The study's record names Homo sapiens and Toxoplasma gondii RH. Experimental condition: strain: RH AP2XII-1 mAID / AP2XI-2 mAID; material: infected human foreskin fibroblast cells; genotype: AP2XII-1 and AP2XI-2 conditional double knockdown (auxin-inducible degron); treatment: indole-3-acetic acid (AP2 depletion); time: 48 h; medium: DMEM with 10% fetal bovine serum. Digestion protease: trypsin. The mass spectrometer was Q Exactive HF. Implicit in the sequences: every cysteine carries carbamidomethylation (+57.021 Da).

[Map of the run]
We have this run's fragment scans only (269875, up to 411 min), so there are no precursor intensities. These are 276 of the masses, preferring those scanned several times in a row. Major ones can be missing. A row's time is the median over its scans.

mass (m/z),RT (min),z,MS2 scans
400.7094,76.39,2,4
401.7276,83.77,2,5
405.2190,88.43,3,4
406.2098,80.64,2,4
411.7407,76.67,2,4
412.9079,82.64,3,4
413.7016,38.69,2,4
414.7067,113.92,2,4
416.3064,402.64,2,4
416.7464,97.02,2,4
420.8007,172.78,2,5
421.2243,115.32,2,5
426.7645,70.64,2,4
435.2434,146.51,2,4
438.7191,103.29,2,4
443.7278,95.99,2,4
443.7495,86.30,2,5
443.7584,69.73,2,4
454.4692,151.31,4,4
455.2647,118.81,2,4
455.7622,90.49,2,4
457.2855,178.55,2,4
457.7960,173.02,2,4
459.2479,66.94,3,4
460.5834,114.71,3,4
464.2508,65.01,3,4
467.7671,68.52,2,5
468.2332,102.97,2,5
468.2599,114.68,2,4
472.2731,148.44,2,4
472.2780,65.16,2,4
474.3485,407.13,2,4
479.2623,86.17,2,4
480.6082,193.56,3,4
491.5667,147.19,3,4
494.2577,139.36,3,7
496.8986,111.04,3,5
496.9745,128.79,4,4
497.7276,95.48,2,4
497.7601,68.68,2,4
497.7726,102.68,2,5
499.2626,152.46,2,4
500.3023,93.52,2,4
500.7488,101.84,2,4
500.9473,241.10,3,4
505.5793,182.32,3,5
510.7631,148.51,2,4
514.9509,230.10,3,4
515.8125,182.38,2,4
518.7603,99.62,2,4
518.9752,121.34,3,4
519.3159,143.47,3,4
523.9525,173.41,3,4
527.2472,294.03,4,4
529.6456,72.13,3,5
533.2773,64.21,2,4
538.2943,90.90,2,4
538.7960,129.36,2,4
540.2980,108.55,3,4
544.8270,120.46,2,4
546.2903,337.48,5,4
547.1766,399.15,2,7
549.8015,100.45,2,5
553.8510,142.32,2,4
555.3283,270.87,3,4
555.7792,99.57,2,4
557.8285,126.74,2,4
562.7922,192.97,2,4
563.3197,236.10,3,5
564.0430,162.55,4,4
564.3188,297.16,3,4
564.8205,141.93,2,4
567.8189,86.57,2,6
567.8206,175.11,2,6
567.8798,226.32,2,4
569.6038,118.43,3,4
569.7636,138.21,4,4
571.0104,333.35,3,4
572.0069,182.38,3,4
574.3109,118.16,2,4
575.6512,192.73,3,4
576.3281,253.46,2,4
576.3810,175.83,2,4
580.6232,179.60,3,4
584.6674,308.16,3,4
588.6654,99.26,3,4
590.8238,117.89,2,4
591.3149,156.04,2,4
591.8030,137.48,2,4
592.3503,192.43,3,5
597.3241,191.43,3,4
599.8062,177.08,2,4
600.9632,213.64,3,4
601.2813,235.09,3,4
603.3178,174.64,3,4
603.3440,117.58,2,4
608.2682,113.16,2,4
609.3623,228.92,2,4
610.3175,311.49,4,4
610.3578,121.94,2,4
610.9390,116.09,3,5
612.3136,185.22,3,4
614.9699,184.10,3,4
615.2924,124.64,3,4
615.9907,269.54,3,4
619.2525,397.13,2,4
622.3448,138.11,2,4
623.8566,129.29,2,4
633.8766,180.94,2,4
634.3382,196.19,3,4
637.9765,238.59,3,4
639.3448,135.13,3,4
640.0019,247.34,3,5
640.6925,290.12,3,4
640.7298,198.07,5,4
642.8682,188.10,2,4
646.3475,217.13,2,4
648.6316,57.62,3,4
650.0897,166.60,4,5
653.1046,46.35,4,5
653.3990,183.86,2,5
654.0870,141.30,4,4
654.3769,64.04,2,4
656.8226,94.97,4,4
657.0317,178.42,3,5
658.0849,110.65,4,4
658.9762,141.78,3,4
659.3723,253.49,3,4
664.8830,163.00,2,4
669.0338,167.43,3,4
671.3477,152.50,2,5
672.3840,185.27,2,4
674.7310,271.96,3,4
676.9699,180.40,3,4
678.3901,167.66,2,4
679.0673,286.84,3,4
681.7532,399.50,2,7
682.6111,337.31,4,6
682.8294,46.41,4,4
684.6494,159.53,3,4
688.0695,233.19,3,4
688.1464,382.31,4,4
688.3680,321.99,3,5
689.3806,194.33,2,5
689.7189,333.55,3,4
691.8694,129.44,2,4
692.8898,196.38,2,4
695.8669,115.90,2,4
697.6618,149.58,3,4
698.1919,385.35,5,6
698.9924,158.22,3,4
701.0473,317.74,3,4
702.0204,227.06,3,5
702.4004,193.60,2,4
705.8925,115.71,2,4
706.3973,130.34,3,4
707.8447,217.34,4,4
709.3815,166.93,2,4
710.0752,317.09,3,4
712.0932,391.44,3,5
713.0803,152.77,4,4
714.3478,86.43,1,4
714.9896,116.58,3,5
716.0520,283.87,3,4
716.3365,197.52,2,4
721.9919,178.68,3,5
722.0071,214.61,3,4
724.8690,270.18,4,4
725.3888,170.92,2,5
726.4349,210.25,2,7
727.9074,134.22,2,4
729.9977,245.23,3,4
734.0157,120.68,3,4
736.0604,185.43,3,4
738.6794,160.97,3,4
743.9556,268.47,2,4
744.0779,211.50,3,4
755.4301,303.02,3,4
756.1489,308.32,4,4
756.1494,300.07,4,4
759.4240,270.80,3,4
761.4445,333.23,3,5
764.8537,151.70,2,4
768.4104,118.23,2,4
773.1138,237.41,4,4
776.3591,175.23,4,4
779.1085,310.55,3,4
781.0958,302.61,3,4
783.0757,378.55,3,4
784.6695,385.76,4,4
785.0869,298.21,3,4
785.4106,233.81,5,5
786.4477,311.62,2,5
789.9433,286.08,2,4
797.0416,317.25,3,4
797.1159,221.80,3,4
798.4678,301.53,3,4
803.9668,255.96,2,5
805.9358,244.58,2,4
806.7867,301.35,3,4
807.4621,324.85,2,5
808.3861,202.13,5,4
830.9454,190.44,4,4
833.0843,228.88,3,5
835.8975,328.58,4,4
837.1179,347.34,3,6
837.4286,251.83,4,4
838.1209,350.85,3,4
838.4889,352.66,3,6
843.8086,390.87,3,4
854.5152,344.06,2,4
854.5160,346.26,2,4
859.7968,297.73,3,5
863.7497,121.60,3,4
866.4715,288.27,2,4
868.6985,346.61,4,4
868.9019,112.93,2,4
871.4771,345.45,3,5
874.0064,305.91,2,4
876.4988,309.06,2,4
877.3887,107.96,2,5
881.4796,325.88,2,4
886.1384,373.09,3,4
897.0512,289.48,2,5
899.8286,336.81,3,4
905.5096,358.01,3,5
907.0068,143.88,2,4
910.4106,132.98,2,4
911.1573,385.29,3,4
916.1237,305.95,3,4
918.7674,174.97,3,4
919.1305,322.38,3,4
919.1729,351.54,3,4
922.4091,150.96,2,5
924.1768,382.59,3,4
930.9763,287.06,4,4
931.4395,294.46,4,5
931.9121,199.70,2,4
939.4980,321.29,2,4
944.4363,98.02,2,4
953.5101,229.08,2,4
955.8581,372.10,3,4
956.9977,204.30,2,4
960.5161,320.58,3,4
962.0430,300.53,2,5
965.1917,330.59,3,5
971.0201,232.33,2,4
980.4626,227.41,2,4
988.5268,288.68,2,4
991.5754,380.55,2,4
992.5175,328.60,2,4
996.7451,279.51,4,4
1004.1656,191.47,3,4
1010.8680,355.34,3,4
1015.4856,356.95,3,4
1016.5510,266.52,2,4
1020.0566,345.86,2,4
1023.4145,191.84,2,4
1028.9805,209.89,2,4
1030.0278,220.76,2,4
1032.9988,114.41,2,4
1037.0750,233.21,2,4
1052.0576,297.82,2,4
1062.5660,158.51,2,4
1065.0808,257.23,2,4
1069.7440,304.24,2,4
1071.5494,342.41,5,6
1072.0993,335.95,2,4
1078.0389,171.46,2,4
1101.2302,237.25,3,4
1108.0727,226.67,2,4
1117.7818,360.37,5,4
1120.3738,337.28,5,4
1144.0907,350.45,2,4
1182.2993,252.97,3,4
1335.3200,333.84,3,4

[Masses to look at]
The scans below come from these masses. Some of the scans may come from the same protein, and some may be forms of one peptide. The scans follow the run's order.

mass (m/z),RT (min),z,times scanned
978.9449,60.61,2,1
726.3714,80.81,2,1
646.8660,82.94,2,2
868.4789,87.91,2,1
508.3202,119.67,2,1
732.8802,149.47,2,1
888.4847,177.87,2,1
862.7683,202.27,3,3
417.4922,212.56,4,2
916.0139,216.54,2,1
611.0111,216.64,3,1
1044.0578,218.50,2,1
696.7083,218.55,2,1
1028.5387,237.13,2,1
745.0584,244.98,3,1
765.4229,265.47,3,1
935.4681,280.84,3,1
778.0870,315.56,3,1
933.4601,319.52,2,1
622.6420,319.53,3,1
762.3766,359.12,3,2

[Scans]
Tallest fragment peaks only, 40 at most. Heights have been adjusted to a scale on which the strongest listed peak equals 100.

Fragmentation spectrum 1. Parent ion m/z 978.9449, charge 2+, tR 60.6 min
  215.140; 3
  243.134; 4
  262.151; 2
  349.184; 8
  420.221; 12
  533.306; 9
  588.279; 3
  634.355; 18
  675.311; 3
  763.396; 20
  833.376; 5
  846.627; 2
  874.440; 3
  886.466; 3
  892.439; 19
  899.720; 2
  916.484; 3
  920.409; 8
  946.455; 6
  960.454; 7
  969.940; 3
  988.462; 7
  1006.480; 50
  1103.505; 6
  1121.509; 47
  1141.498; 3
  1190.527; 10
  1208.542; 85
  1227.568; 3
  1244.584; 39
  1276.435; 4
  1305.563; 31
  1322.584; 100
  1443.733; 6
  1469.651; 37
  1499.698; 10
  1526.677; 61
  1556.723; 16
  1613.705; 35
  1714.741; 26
Identified fragments:
262.151: y2 +SR
349.184: y3 +S
420.221: y4 +A
533.306: y5 +L
634.355: y6 +T
763.396: y7 +E
892.439: y8 +E
1006.480: y9 +N
1121.509: y10 +D
1208.542: y11 +S
1322.584: y12 +N
1469.651: y13 +F
1526.677: y14 +G
1613.705: y15 +S
1714.741: y16 +T
243.134: b2 +LE
988.462: y9-H2O
1103.505: y10-H2O
1190.527: y11-H2O
1305.563: y12-NH3
215.140: a2
969.940: precursor-H2O²⁺
Hits: {"LETSGFNSDNEETLASSR": "99%"}

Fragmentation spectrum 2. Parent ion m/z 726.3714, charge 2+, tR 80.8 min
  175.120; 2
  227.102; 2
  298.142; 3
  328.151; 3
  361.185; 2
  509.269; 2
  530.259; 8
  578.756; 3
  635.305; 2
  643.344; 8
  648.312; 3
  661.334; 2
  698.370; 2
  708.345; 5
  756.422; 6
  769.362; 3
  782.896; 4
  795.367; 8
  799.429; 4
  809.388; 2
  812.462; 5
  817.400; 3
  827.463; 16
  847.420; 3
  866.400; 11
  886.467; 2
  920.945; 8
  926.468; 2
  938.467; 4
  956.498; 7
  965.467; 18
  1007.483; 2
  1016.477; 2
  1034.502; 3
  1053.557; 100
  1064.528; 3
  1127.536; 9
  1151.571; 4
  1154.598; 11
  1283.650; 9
Identified fragments:
175.120: y1 +R
530.259: y4 +PEE
643.344: y5 +L
756.422: y6 +I
827.463: y7 +A
956.498: y8 +E
1053.557: y9 +P
1154.598: y10 +T
1283.650: y11 +E
298.142: b3 +APE
809.388: b8
227.102: int(PE)
328.151: int(PET)
Hits: {"APETPEAILPEER": "99%"}
Probable second peptide in the scan: TTPSVVAFTADGER, 2+, precursor 725.87. Ions: y3 361.185, y7 795.367, y8 866.400, y9 965.467, y11 1151.571

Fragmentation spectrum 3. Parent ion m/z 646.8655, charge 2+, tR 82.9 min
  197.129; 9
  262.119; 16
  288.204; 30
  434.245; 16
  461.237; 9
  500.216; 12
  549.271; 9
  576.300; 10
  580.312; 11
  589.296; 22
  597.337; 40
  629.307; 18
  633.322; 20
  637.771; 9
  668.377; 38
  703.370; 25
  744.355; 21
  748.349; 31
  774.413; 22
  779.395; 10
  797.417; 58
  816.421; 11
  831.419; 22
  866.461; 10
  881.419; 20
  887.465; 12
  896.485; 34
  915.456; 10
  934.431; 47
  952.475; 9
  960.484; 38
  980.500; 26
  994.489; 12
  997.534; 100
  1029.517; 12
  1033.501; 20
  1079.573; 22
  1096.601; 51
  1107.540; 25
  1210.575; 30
Identified fragments:
288.204: y2 +LR
597.337: y5 +PPD
668.377: y6 +A
797.417: y7 +E
896.485: y8 +V
997.534: y9 +T
1096.601: y10 +V
197.129: b2 +VP
580.312: y5-NH3
980.500: y9-NH3
1079.573: y10-NH3
Hits: {"VPVTVEAPPDLR": "99%"}
Probable second peptide in the scan: FNVWDTAGQEK, 2+, precursor 647.81. Ions: b2 262.119, y4 461.237, y6 633.322, y7 748.349, y8 934.431, y9 1033.501

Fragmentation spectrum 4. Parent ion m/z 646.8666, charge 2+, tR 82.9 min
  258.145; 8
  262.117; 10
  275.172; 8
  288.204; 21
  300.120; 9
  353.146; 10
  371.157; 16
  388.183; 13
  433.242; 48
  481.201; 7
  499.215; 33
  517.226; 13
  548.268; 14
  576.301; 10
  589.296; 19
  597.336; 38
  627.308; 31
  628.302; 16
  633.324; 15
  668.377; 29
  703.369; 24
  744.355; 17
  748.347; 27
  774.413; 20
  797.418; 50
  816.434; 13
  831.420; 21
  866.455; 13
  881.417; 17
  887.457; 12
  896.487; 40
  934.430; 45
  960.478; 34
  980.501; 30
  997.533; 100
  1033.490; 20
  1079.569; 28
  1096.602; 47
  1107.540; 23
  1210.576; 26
The same precursor as scan 3 and at about the same time. The peaks in common include that scan's y2, y5, y6, y7, y8, y9 and y10.
Identified fragments:
288.204: y2 +LR
597.336: y5 +PPD
668.377: y6 +A
797.418: y7 +E
896.487: y8 +V
997.533: y9 +T
1096.602: y10 +V
980.501: y9-NH3
1079.569: y10-NH3
Hits: {"VPVTVEAPPDLR": "99%"}
Probable second peptide in the scan: FNVWDTAGQEK, 2+, precursor 647.81. Ions: b2 262.117, y6 633.324, y7 748.347, y8 934.430, y9 1033.490

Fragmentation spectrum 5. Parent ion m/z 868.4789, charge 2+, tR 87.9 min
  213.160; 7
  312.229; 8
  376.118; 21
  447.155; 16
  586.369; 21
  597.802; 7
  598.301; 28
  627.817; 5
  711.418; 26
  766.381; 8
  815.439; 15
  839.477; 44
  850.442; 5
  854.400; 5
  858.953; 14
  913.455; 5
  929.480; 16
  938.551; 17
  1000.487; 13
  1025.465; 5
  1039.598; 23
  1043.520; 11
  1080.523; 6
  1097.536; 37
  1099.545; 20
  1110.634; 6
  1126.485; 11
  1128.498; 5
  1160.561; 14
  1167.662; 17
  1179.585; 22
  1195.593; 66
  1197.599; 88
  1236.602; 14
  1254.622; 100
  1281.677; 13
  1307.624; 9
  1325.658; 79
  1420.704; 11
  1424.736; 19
Identified fragments:
586.369: y6
815.439: y9 +GGD
929.480: y10 +N
1043.520: y11 +N
1197.599: y13 +PG
1254.622: y14 +G
627.817: y14²⁺
1325.658: y15 +A
1424.736: y16 +V
213.160: b2 +VL
312.229: b3 +V
1179.585: y13-H2O
1236.602: y14-H2O
Hits: {"VLVVAGPGNNGGDGLVAAR": "99%"}

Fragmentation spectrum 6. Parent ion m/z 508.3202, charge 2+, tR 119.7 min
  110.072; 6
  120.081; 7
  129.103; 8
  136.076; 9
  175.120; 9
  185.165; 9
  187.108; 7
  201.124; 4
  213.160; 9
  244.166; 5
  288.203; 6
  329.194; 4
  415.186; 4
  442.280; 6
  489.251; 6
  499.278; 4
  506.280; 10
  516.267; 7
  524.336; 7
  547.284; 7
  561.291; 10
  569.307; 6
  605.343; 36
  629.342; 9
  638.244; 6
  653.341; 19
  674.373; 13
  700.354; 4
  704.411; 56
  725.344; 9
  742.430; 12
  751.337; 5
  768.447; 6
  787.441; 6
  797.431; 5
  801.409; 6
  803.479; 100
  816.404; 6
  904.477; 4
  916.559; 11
Identified fragments:
175.120: y1 +R
329.194: y3 +GP
442.280: y4 +L
605.343: y5 +Y
704.411: y6 +V
803.479: y7 +V
916.559: y8 +L
213.160: b2 +VL
185.165: a2
136.076: imm. Y
Hits: {"VLVVYLGPR": "99%"}

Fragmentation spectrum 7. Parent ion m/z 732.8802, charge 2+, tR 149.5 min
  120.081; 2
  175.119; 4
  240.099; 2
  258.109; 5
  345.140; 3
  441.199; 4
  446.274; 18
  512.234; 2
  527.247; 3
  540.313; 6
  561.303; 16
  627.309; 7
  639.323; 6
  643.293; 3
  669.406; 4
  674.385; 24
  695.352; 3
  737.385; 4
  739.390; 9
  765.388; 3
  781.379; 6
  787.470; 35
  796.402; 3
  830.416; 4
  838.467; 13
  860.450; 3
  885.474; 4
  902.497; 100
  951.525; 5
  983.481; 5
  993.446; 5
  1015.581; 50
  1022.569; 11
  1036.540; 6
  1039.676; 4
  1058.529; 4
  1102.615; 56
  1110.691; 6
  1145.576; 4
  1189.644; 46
Identified fragments:
175.119: y1 +R
446.274: y4 +ASL
561.303: y5 +D
674.385: y6 +L
787.470: y7 +L
902.497: y8 +D
1015.581: y9 +I
1102.615: y10 +S
1189.644: y11 +S
885.474: y8-NH3
258.109: b3-H2O
345.140: b4-H2O
Hits: {"SSTSSIDLLDASLR": "99%"}

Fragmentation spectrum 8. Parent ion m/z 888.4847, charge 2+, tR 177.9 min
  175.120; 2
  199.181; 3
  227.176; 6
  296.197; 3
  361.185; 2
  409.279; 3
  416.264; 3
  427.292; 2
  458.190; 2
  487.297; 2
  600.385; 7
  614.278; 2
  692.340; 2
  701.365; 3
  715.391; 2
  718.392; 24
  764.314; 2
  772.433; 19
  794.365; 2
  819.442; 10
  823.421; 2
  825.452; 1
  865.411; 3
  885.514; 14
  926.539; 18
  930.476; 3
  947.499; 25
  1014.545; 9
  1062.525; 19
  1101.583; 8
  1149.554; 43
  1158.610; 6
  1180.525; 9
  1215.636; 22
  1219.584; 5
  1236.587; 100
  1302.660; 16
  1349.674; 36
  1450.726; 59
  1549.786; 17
Identified fragments:
175.120: y1 +R
361.185: y3 +GE
718.392: y6 +PFL
819.442: y7 +T
947.499: y8 +Q
1062.525: y9 +D
1149.554: y10 +S
1236.587: y11 +S
1349.674: y12 +L
1450.726: y13 +T
1549.786: y14 +V
227.176: b2 +IL
427.292: b4 +VT
701.365: y6-NH3
930.476: y8-NH3
823.421: y15-NH3²⁺
409.279: b4-H2O
199.181: a2
Hits: {"ILVTLSSDQTPFLGER": "99%"}

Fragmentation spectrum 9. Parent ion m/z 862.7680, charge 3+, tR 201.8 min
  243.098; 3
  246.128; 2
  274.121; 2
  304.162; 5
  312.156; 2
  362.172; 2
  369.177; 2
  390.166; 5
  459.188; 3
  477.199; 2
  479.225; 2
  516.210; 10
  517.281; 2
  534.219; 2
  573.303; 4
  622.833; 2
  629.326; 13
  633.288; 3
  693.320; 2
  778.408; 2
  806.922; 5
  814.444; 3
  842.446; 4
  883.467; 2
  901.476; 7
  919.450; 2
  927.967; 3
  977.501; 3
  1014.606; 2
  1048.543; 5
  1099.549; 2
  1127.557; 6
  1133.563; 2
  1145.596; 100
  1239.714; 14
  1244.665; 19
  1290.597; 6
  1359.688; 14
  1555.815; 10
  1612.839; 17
Identified fragments: none
Hits: no peptide assigned

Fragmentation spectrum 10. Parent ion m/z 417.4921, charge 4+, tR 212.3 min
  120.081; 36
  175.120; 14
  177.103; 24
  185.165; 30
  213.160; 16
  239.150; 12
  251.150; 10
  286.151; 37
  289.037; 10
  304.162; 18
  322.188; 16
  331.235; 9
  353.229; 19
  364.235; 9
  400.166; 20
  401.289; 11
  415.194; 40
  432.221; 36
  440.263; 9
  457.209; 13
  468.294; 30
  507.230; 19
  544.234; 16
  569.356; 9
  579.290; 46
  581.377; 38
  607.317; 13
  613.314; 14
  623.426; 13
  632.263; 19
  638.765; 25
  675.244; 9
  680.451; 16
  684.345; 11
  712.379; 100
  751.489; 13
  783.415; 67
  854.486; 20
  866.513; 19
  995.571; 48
Identified fragments:
331.235: y3 +ALK
468.294: y4 +H
581.377: y5 +L
680.451: y6 +V
751.489: y7 +A
866.513: y8 +D
304.162: b3 +GFV
995.571: y9-H2O
286.151: b3-H2O
177.103: a2
322.188: int(LHA)
353.229: int(VRP)
457.209: int(PPFD)
120.081: imm. F
Hits: {"GFVRPPFDAVLHALK": "99%"}

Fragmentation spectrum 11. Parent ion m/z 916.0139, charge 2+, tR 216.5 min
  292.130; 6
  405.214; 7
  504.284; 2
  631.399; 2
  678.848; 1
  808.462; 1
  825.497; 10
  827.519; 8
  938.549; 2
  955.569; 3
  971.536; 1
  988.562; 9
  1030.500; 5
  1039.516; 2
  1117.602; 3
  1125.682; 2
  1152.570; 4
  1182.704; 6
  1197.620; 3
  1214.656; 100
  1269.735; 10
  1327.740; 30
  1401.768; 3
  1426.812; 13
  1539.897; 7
Identified fragments:
825.497: y8
988.562: y9 +Y
1117.602: y10 +E
1214.656: y11 +P
1327.740: y12 +L
1426.812: y13 +V
1539.897: y14 +L
292.130: b2 +YQ
405.214: b3 +L
504.284: b4 +V
808.462: y8-NH3
971.536: y9-NH3
1197.620: y11-NH3
Hits: {"YQLVLPEYPGIQGVVR": "99%"}
Probable second peptide in the scan: TYYMSGGLQPVPIVFR, 2+, precursor 914.48. Ions: y5 631.399, y7 827.519, y8 955.569, y10 1125.682, y11 1182.704, y12 1269.735

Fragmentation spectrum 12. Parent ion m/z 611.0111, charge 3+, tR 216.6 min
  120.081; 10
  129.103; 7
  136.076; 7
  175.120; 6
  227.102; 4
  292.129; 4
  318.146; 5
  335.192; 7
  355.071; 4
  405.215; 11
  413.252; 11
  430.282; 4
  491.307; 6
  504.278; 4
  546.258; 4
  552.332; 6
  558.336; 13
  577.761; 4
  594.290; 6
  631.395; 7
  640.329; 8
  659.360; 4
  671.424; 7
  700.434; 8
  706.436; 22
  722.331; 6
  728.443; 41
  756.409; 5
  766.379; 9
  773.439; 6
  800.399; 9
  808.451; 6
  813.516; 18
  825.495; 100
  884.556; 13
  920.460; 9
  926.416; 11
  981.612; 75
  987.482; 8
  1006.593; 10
Same neutral mass as scan 11, at another charge and at about the same time. The peaks in common include scan 11's b2, b3, b4 and y8.
Identified fragments:
175.120: y1 +R
430.282: y4 +GVV
558.336: y5 +Q
671.424: y6 +I
728.443: y7 +G
825.495: y8 +P
413.252: y8²⁺
292.129: b2 +YQ
405.215: b3 +L
504.278: b4 +V
227.102: int(PE)
318.146: int(YPG)
136.076: imm. Y
Hits: {"YQLVLPEYPGIQGVVR": "99%"}

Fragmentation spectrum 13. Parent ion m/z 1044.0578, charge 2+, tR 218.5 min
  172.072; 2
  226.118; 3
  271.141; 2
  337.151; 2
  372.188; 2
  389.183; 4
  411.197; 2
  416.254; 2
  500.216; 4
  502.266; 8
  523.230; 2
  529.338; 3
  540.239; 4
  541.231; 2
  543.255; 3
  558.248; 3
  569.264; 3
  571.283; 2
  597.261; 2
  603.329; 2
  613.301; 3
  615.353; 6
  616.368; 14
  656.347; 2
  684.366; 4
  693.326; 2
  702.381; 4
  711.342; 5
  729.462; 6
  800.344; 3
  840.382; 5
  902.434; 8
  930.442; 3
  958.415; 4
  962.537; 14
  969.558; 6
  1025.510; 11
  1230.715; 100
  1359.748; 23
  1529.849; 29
Identified fragments:
416.254: y4
529.338: y5 +L
616.368: y6 +S
729.462: y7 +I
1230.715: y11
1359.748: y12 +E
1529.849: y14 +GL
172.072: b2 +GN
271.141: b3 +V
372.188: b4 +T
558.248: b6 +GE
411.197: b5-H2O
540.239: b6-H2O
541.231: b6-NH3
597.261: b7-H2O
711.342: b8-NH3
840.382: b9-NH3
226.118: int(PQ)
389.183: int(PQY)
502.266: int(PQYL)
615.353: int(PQYLI)
702.381: int(PQYLIS)
Hits: {"GNVTGEGLEPQYLISLTAPK": "99%"}

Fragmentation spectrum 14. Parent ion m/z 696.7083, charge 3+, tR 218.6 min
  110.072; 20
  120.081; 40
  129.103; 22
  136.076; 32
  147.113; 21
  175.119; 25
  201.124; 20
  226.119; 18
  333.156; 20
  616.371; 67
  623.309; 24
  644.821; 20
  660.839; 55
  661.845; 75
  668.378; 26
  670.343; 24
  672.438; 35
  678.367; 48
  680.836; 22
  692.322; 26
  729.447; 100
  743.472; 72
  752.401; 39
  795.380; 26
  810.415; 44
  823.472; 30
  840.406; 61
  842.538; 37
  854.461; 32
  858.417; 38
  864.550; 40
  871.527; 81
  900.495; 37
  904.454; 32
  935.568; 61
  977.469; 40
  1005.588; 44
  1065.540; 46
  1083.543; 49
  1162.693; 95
Identified fragments:
147.113: y1 +K
616.371: y6
729.447: y7 +I
842.538: y8 +L
1005.588: y9 +Y
129.103: y1-H2O
136.076: imm. Y
Hits: {"GNVTGEGLEPQYLISLTAPK isolated at M+1": "85%"}

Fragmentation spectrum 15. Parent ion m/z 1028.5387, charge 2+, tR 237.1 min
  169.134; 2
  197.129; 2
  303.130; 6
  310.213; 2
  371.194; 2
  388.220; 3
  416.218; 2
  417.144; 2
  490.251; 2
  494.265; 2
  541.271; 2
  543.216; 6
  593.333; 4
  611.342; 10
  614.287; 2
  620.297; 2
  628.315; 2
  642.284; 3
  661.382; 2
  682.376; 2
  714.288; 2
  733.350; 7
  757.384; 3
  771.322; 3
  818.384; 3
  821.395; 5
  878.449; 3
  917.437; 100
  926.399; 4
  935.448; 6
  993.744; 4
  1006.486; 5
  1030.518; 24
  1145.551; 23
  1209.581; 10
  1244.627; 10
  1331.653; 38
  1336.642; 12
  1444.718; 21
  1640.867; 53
Identified fragments:
490.251: y4
733.350: y6 +GW
917.437: y8 +PS
1030.518: y9 +I
1145.551: y10 +D
1244.627: y11 +V
1331.653: y12 +S
1444.718: y13 +L
1640.867: y15 +PV
303.130: b3 +TSN
416.218: b4 +I
614.287: y11-NH3²⁺
388.220: a4
169.134: int(PV-CO)
197.129: int(PV)
310.213: int(IPV)
611.342: int(PVLSVD)
Hits: {"TSNIPVLSVDIPSGWDVEK": "99%"}

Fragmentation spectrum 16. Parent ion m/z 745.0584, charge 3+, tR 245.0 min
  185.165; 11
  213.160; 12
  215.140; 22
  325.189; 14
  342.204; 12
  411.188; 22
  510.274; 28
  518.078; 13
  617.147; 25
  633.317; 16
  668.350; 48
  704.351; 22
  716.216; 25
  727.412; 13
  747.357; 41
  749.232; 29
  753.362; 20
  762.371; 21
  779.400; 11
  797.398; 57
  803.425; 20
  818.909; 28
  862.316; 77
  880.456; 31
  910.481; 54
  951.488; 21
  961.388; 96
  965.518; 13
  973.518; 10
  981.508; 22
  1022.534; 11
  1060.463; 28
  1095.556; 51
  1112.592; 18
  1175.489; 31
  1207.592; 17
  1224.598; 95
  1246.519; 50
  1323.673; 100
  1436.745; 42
Identified fragments:
510.274: y4
668.350: y6 +GT
797.398: y7 +E
910.481: y8 +L
981.508: y9 +A
1095.556: y10 +N
1224.598: y11 +E
1436.745: y13 +LV
213.160: b2 +VL
342.204: b3 +E
1323.673: b12
1207.592: y11-NH3
779.400: b7-H2O
185.165: a2
325.189: int(PNL)
Hits: {"VLEMPNLLVENALEGTPHTR": "99%"}

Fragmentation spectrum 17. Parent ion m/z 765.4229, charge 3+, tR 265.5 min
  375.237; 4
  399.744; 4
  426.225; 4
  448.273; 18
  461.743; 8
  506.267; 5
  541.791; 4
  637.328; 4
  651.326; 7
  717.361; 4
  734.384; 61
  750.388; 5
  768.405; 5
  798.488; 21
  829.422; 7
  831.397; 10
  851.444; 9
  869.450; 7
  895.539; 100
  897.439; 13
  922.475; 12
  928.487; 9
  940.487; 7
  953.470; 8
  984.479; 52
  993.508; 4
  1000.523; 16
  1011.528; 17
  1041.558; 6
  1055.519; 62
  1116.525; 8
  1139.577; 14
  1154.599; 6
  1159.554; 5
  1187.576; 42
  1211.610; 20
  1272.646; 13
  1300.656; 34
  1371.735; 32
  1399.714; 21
Identified fragments:
798.488: y7
399.744: y7²⁺
895.539: y8 +P
448.273: y8²⁺
953.470: b9
1116.525: b10 +Y
1187.576: b11 +A
1300.656: b12 +L
1399.714: b13 +V
1371.735: a13
Hits: {"DAAVDDRPLYALVPPLATLQR": "90%"}

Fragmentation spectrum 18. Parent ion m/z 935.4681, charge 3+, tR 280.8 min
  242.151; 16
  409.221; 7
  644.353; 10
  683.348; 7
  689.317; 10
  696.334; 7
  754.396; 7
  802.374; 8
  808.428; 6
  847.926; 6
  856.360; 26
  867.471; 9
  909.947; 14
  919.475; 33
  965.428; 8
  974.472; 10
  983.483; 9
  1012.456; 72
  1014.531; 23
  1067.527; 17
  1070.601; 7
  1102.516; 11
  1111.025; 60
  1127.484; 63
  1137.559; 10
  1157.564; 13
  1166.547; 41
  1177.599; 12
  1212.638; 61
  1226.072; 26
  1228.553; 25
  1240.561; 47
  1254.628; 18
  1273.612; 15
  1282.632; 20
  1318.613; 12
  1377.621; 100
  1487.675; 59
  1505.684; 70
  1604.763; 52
Identified fragments:
409.221: y3 +FSR
696.334: y6 +TAD
856.360: y7 +C
1012.456: y9 +GV
1127.484: y10 +D
1240.561: y11 +L
1377.621: y12 +H
689.317: y12²⁺
1505.684: y13 +Q
1604.763: y14 +V
909.947: y16²⁺ +TL
974.472: y17²⁺ +E
1067.527: y19²⁺ +SV
1111.025: y20²⁺ +S
242.151: b2 +LQ
1487.675: y13-H2O
1102.516: y20-NH3²⁺
1166.547: y21-NH3²⁺
1273.612: y23-NH3²⁺
Hits: {"LQLTQSSVETLVQHLDGVCTADFSR": "99%"}

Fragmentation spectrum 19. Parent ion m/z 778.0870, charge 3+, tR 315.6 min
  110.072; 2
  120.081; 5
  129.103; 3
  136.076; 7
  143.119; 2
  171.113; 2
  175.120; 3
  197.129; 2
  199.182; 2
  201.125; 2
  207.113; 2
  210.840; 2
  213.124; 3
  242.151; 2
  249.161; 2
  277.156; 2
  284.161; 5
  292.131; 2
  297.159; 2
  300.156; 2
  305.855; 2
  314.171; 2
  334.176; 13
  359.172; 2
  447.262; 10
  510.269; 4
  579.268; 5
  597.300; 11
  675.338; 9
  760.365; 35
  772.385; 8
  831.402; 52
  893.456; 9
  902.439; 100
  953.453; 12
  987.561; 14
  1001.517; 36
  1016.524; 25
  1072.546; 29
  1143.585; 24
Identified fragments:
175.120: y1 +R
510.269: y4 +YAT
597.300: y5 +S
760.365: y6 +Y
831.402: y7 +A
902.439: y8 +A
1001.517: y9 +V
1072.546: y10 +A
1143.585: y11 +A
171.113: b2 +AV
334.176: b3 +Y
447.262: b4 +L
143.119: a2
242.151: int(AGL)
249.161: int(YL-CO)
277.156: int(YL)
297.159: int(PAAG)
136.076: imm. Y
Hits: {"AVYLIGYPAAGLAAVAAYSYATR": "99%"}

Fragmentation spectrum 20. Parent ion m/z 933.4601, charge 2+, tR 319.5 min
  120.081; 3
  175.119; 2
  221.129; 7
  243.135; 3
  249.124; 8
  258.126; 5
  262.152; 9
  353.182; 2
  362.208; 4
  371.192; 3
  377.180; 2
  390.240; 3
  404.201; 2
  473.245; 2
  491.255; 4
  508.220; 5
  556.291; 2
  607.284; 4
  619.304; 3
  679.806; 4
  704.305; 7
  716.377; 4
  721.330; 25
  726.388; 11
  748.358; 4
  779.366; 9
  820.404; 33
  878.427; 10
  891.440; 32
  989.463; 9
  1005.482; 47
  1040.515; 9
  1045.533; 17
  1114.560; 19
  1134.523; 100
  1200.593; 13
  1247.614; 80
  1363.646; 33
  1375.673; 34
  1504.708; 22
Identified fragments:
175.119: y1 +R
262.152: y2 +S
377.180: y3 +D
508.220: y4 +M
607.284: y5 +V
721.330: y6 +N
820.404: y7 +V
891.440: y8 +A
1005.482: y9 +N
1134.523: y10 +E
1247.614: y11 +L
1375.673: y12 +Q
1504.708: y13 +E
249.124: b2 +TF
362.208: b3 +L
491.255: b4 +E
619.304: b5 +Q
704.305: y6-NH3
473.245: b4-H2O
221.129: a2
243.135: int(LE)
353.182: int(LEQ-H2O)
371.192: int(LEQ)
120.081: imm. F
Hits: {"TFLEQLENAVNVMDSR": "99%"}

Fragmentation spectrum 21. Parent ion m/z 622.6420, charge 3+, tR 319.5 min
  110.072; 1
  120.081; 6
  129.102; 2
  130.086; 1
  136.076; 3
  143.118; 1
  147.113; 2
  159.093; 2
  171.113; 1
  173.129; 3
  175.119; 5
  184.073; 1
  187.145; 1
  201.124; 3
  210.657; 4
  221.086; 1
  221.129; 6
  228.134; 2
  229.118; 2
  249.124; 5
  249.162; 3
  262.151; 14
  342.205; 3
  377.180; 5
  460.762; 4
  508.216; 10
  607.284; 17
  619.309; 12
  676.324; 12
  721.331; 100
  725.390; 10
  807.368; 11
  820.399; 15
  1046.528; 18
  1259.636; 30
Same neutral mass as scan 20, at another charge and at about the same time. The peaks in common include scan 20's b5, y1, y2, y3, y4, y5, y6 and y7.
Identified fragments:
175.119: y1 +R
262.151: y2 +S
377.180: y3 +D
508.216: y4 +M
607.284: y5 +V
721.331: y6 +N
820.399: y7 +V
249.124: b2 +TF
619.309: b5 +LEQ
1046.528: b9
1259.636: b11 +VN
221.129: a2
143.118: int(AV-CO)
171.113: int(AV)
120.081: imm. F
Hits: {"TFLEQLENAVNVMDSR": "99%"}

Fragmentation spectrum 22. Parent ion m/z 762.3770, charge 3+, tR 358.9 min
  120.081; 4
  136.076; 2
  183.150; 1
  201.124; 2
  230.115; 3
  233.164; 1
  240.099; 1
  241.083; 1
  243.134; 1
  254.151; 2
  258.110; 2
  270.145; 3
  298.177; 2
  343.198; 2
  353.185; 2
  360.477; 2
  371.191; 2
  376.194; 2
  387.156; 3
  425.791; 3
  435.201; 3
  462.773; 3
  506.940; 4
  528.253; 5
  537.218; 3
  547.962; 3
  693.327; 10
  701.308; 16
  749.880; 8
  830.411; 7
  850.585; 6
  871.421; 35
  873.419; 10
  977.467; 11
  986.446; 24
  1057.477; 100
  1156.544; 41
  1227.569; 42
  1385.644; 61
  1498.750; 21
Identified fragments:
435.201: y3 +MER
701.308: y5 +HE
871.421: y7 +AV
986.446: y8 +D
1057.477: y9 +A
1156.544: y10 +V
1227.569: y11 +A
1385.644: y13 +SA
693.327: y13²⁺
1498.750: y14 +L
749.880: y14²⁺
270.145: b3-H2O
201.124: int(SL)
230.115: int(SAA)
240.099: int(EQ-H2O)
243.134: int(LE)
258.110: int(EQ)
343.198: int(LSAA)
Hits: {"SSLEEQILSAAVADAVHEMER": "90%"}

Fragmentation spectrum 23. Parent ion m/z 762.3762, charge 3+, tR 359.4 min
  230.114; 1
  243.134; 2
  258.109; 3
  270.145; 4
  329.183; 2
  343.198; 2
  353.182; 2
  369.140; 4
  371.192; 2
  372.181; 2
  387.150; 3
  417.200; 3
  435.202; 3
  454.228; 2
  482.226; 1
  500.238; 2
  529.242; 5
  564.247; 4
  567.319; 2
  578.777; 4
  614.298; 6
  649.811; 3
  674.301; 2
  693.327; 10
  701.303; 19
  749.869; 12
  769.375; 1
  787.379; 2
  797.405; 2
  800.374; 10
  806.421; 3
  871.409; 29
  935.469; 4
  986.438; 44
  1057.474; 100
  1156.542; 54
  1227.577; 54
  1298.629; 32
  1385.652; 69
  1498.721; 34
Same precursor as scan 22. The peaks in common include that scan's y8, y9, y10, y11, y13, y13²⁺, y14 and y14²⁺.
Identified fragments:
435.202: y3 +MER
564.247: y4 +E
701.303: y5 +H
800.374: y6 +V
871.409: y7 +A
986.438: y8 +D
1057.474: y9 +A
529.242: y9²⁺
1156.542: y10 +V
578.777: y10²⁺
1227.577: y11 +A
614.298: y11²⁺
1298.629: y12 +A
649.811: y12²⁺
1385.652: y13 +S
693.327: y13²⁺
1498.721: y14 +L
749.869: y14²⁺
806.421: y15²⁺ +I
417.200: b4
674.301: b6 +EQ
787.379: b7 +I
797.405: y15-H2O²⁺
270.145: b3-H2O
769.375: b7-H2O
230.114: int(SAA)
243.134: int(LE)
258.109: int(EQ)
329.183: int(SAAV)
343.198: int(LSAA)
353.182: int(EQI-H2O)
369.140: int(EEQ-H2O)
371.192: int(EQI)
387.150: int(EEQ)
500.238: int(LEEQ)
Hits: {"SSLEEQILSAAVADAVHEMER": "99%"}

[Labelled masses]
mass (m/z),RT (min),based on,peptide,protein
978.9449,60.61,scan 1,LETSGFNSDNEETLASSR,Uncharacterized protein (A0A7J6JU46)
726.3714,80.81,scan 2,APETPEAILPEER,Uncharacterized protein (A0A7J6JU46)
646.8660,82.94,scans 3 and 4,VPVTVEAPPDLR,NAD(P)H-hydrate epimerase (A0A0F7V846)
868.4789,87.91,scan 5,VLVVAGPGNNGGDGLVAAR,NAD(P)H-hydrate epimerase (A0A0F7V846)
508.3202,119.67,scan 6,VLVVYLGPR,Uncharacterized protein (A0A7J6JU46)
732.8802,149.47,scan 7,SSTSSIDLLDASLR,Uncharacterized protein (A0A7J6JU46)
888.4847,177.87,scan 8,ILVTLSSDQTPFLGER,Uncharacterized protein (A0A7J6JU46)
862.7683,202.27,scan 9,unassigned,-
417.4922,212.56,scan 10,GFVRPPFDAVLHALK,NAD(P)H-hydrate epimerase (A0A0F7V846)
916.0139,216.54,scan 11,YQLVLPEYPGIQGVVR,NAD(P)H-hydrate epimerase (A0A0F7V846)
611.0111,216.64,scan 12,YQLVLPEYPGIQGVVR,NAD(P)H-hydrate epimerase (A0A0F7V846)
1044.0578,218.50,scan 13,GNVTGEGLEPQYLISLTAPK,NAD(P)H-hydrate epimerase (A0A0F7V846)
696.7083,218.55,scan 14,GNVTGEGLEPQYLISLTAPK isolated at M+1,NAD(P)H-hydrate epimerase (A0A0F7V846)
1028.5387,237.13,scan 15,TSNIPVLSVDIPSGWDVEK,NAD(P)H-hydrate epimerase (A0A0F7V846)
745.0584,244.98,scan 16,VLEMPNLLVENALEGTPHTR,Uncharacterized protein (A0A7J6JU46)
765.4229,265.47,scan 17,DAAVDDRPLYALVPPLATLQR,Uncharacterized protein (A0A7J6JU46)
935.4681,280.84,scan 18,LQLTQSSVETLVQHLDGVCTADFSR,Uncharacterized protein (A0A7J6JU46)
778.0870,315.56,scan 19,AVYLIGYPAAGLAAVAAYSYATR,Uncharacterized protein (A0A7J6JU46)
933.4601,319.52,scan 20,TFLEQLENAVNVMDSR,Uncharacterized protein (A0A7J6JU46)
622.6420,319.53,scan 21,TFLEQLENAVNVMDSR,Uncharacterized protein (A0A7J6JU46)
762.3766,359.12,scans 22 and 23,SSLEEQILSAAVADAVHEMER,Uncharacterized protein (A0A7J6JU46)

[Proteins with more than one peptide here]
- Scans 1, 2, 6, 7, 8, 16, 17, 18, 19, 20, 21, 22 and 23: 11 peptides of Uncharacterized protein (TGRH88_059610, A0A7J6JU46, Toxoplasma gondii). These scans cover residues 385-400, 510-530, 890-910, 1303-1320, 1351-1359, 1378-1402, 1534-1556, 1619-1632, 1721-1736, 1801-1820 and 1868-1880 of its 2213 residues.
- Scans 3, 4, 5, 10, 11, 12, 13, 14 and 15: 6 peptides of NAD(P)H-hydrate epimerase (BN1205_002190, A0A0F7V846, Toxoplasma gondii). These scans cover residues 63-81, 115-126, 142-195 and 220-235 of its 237 residues.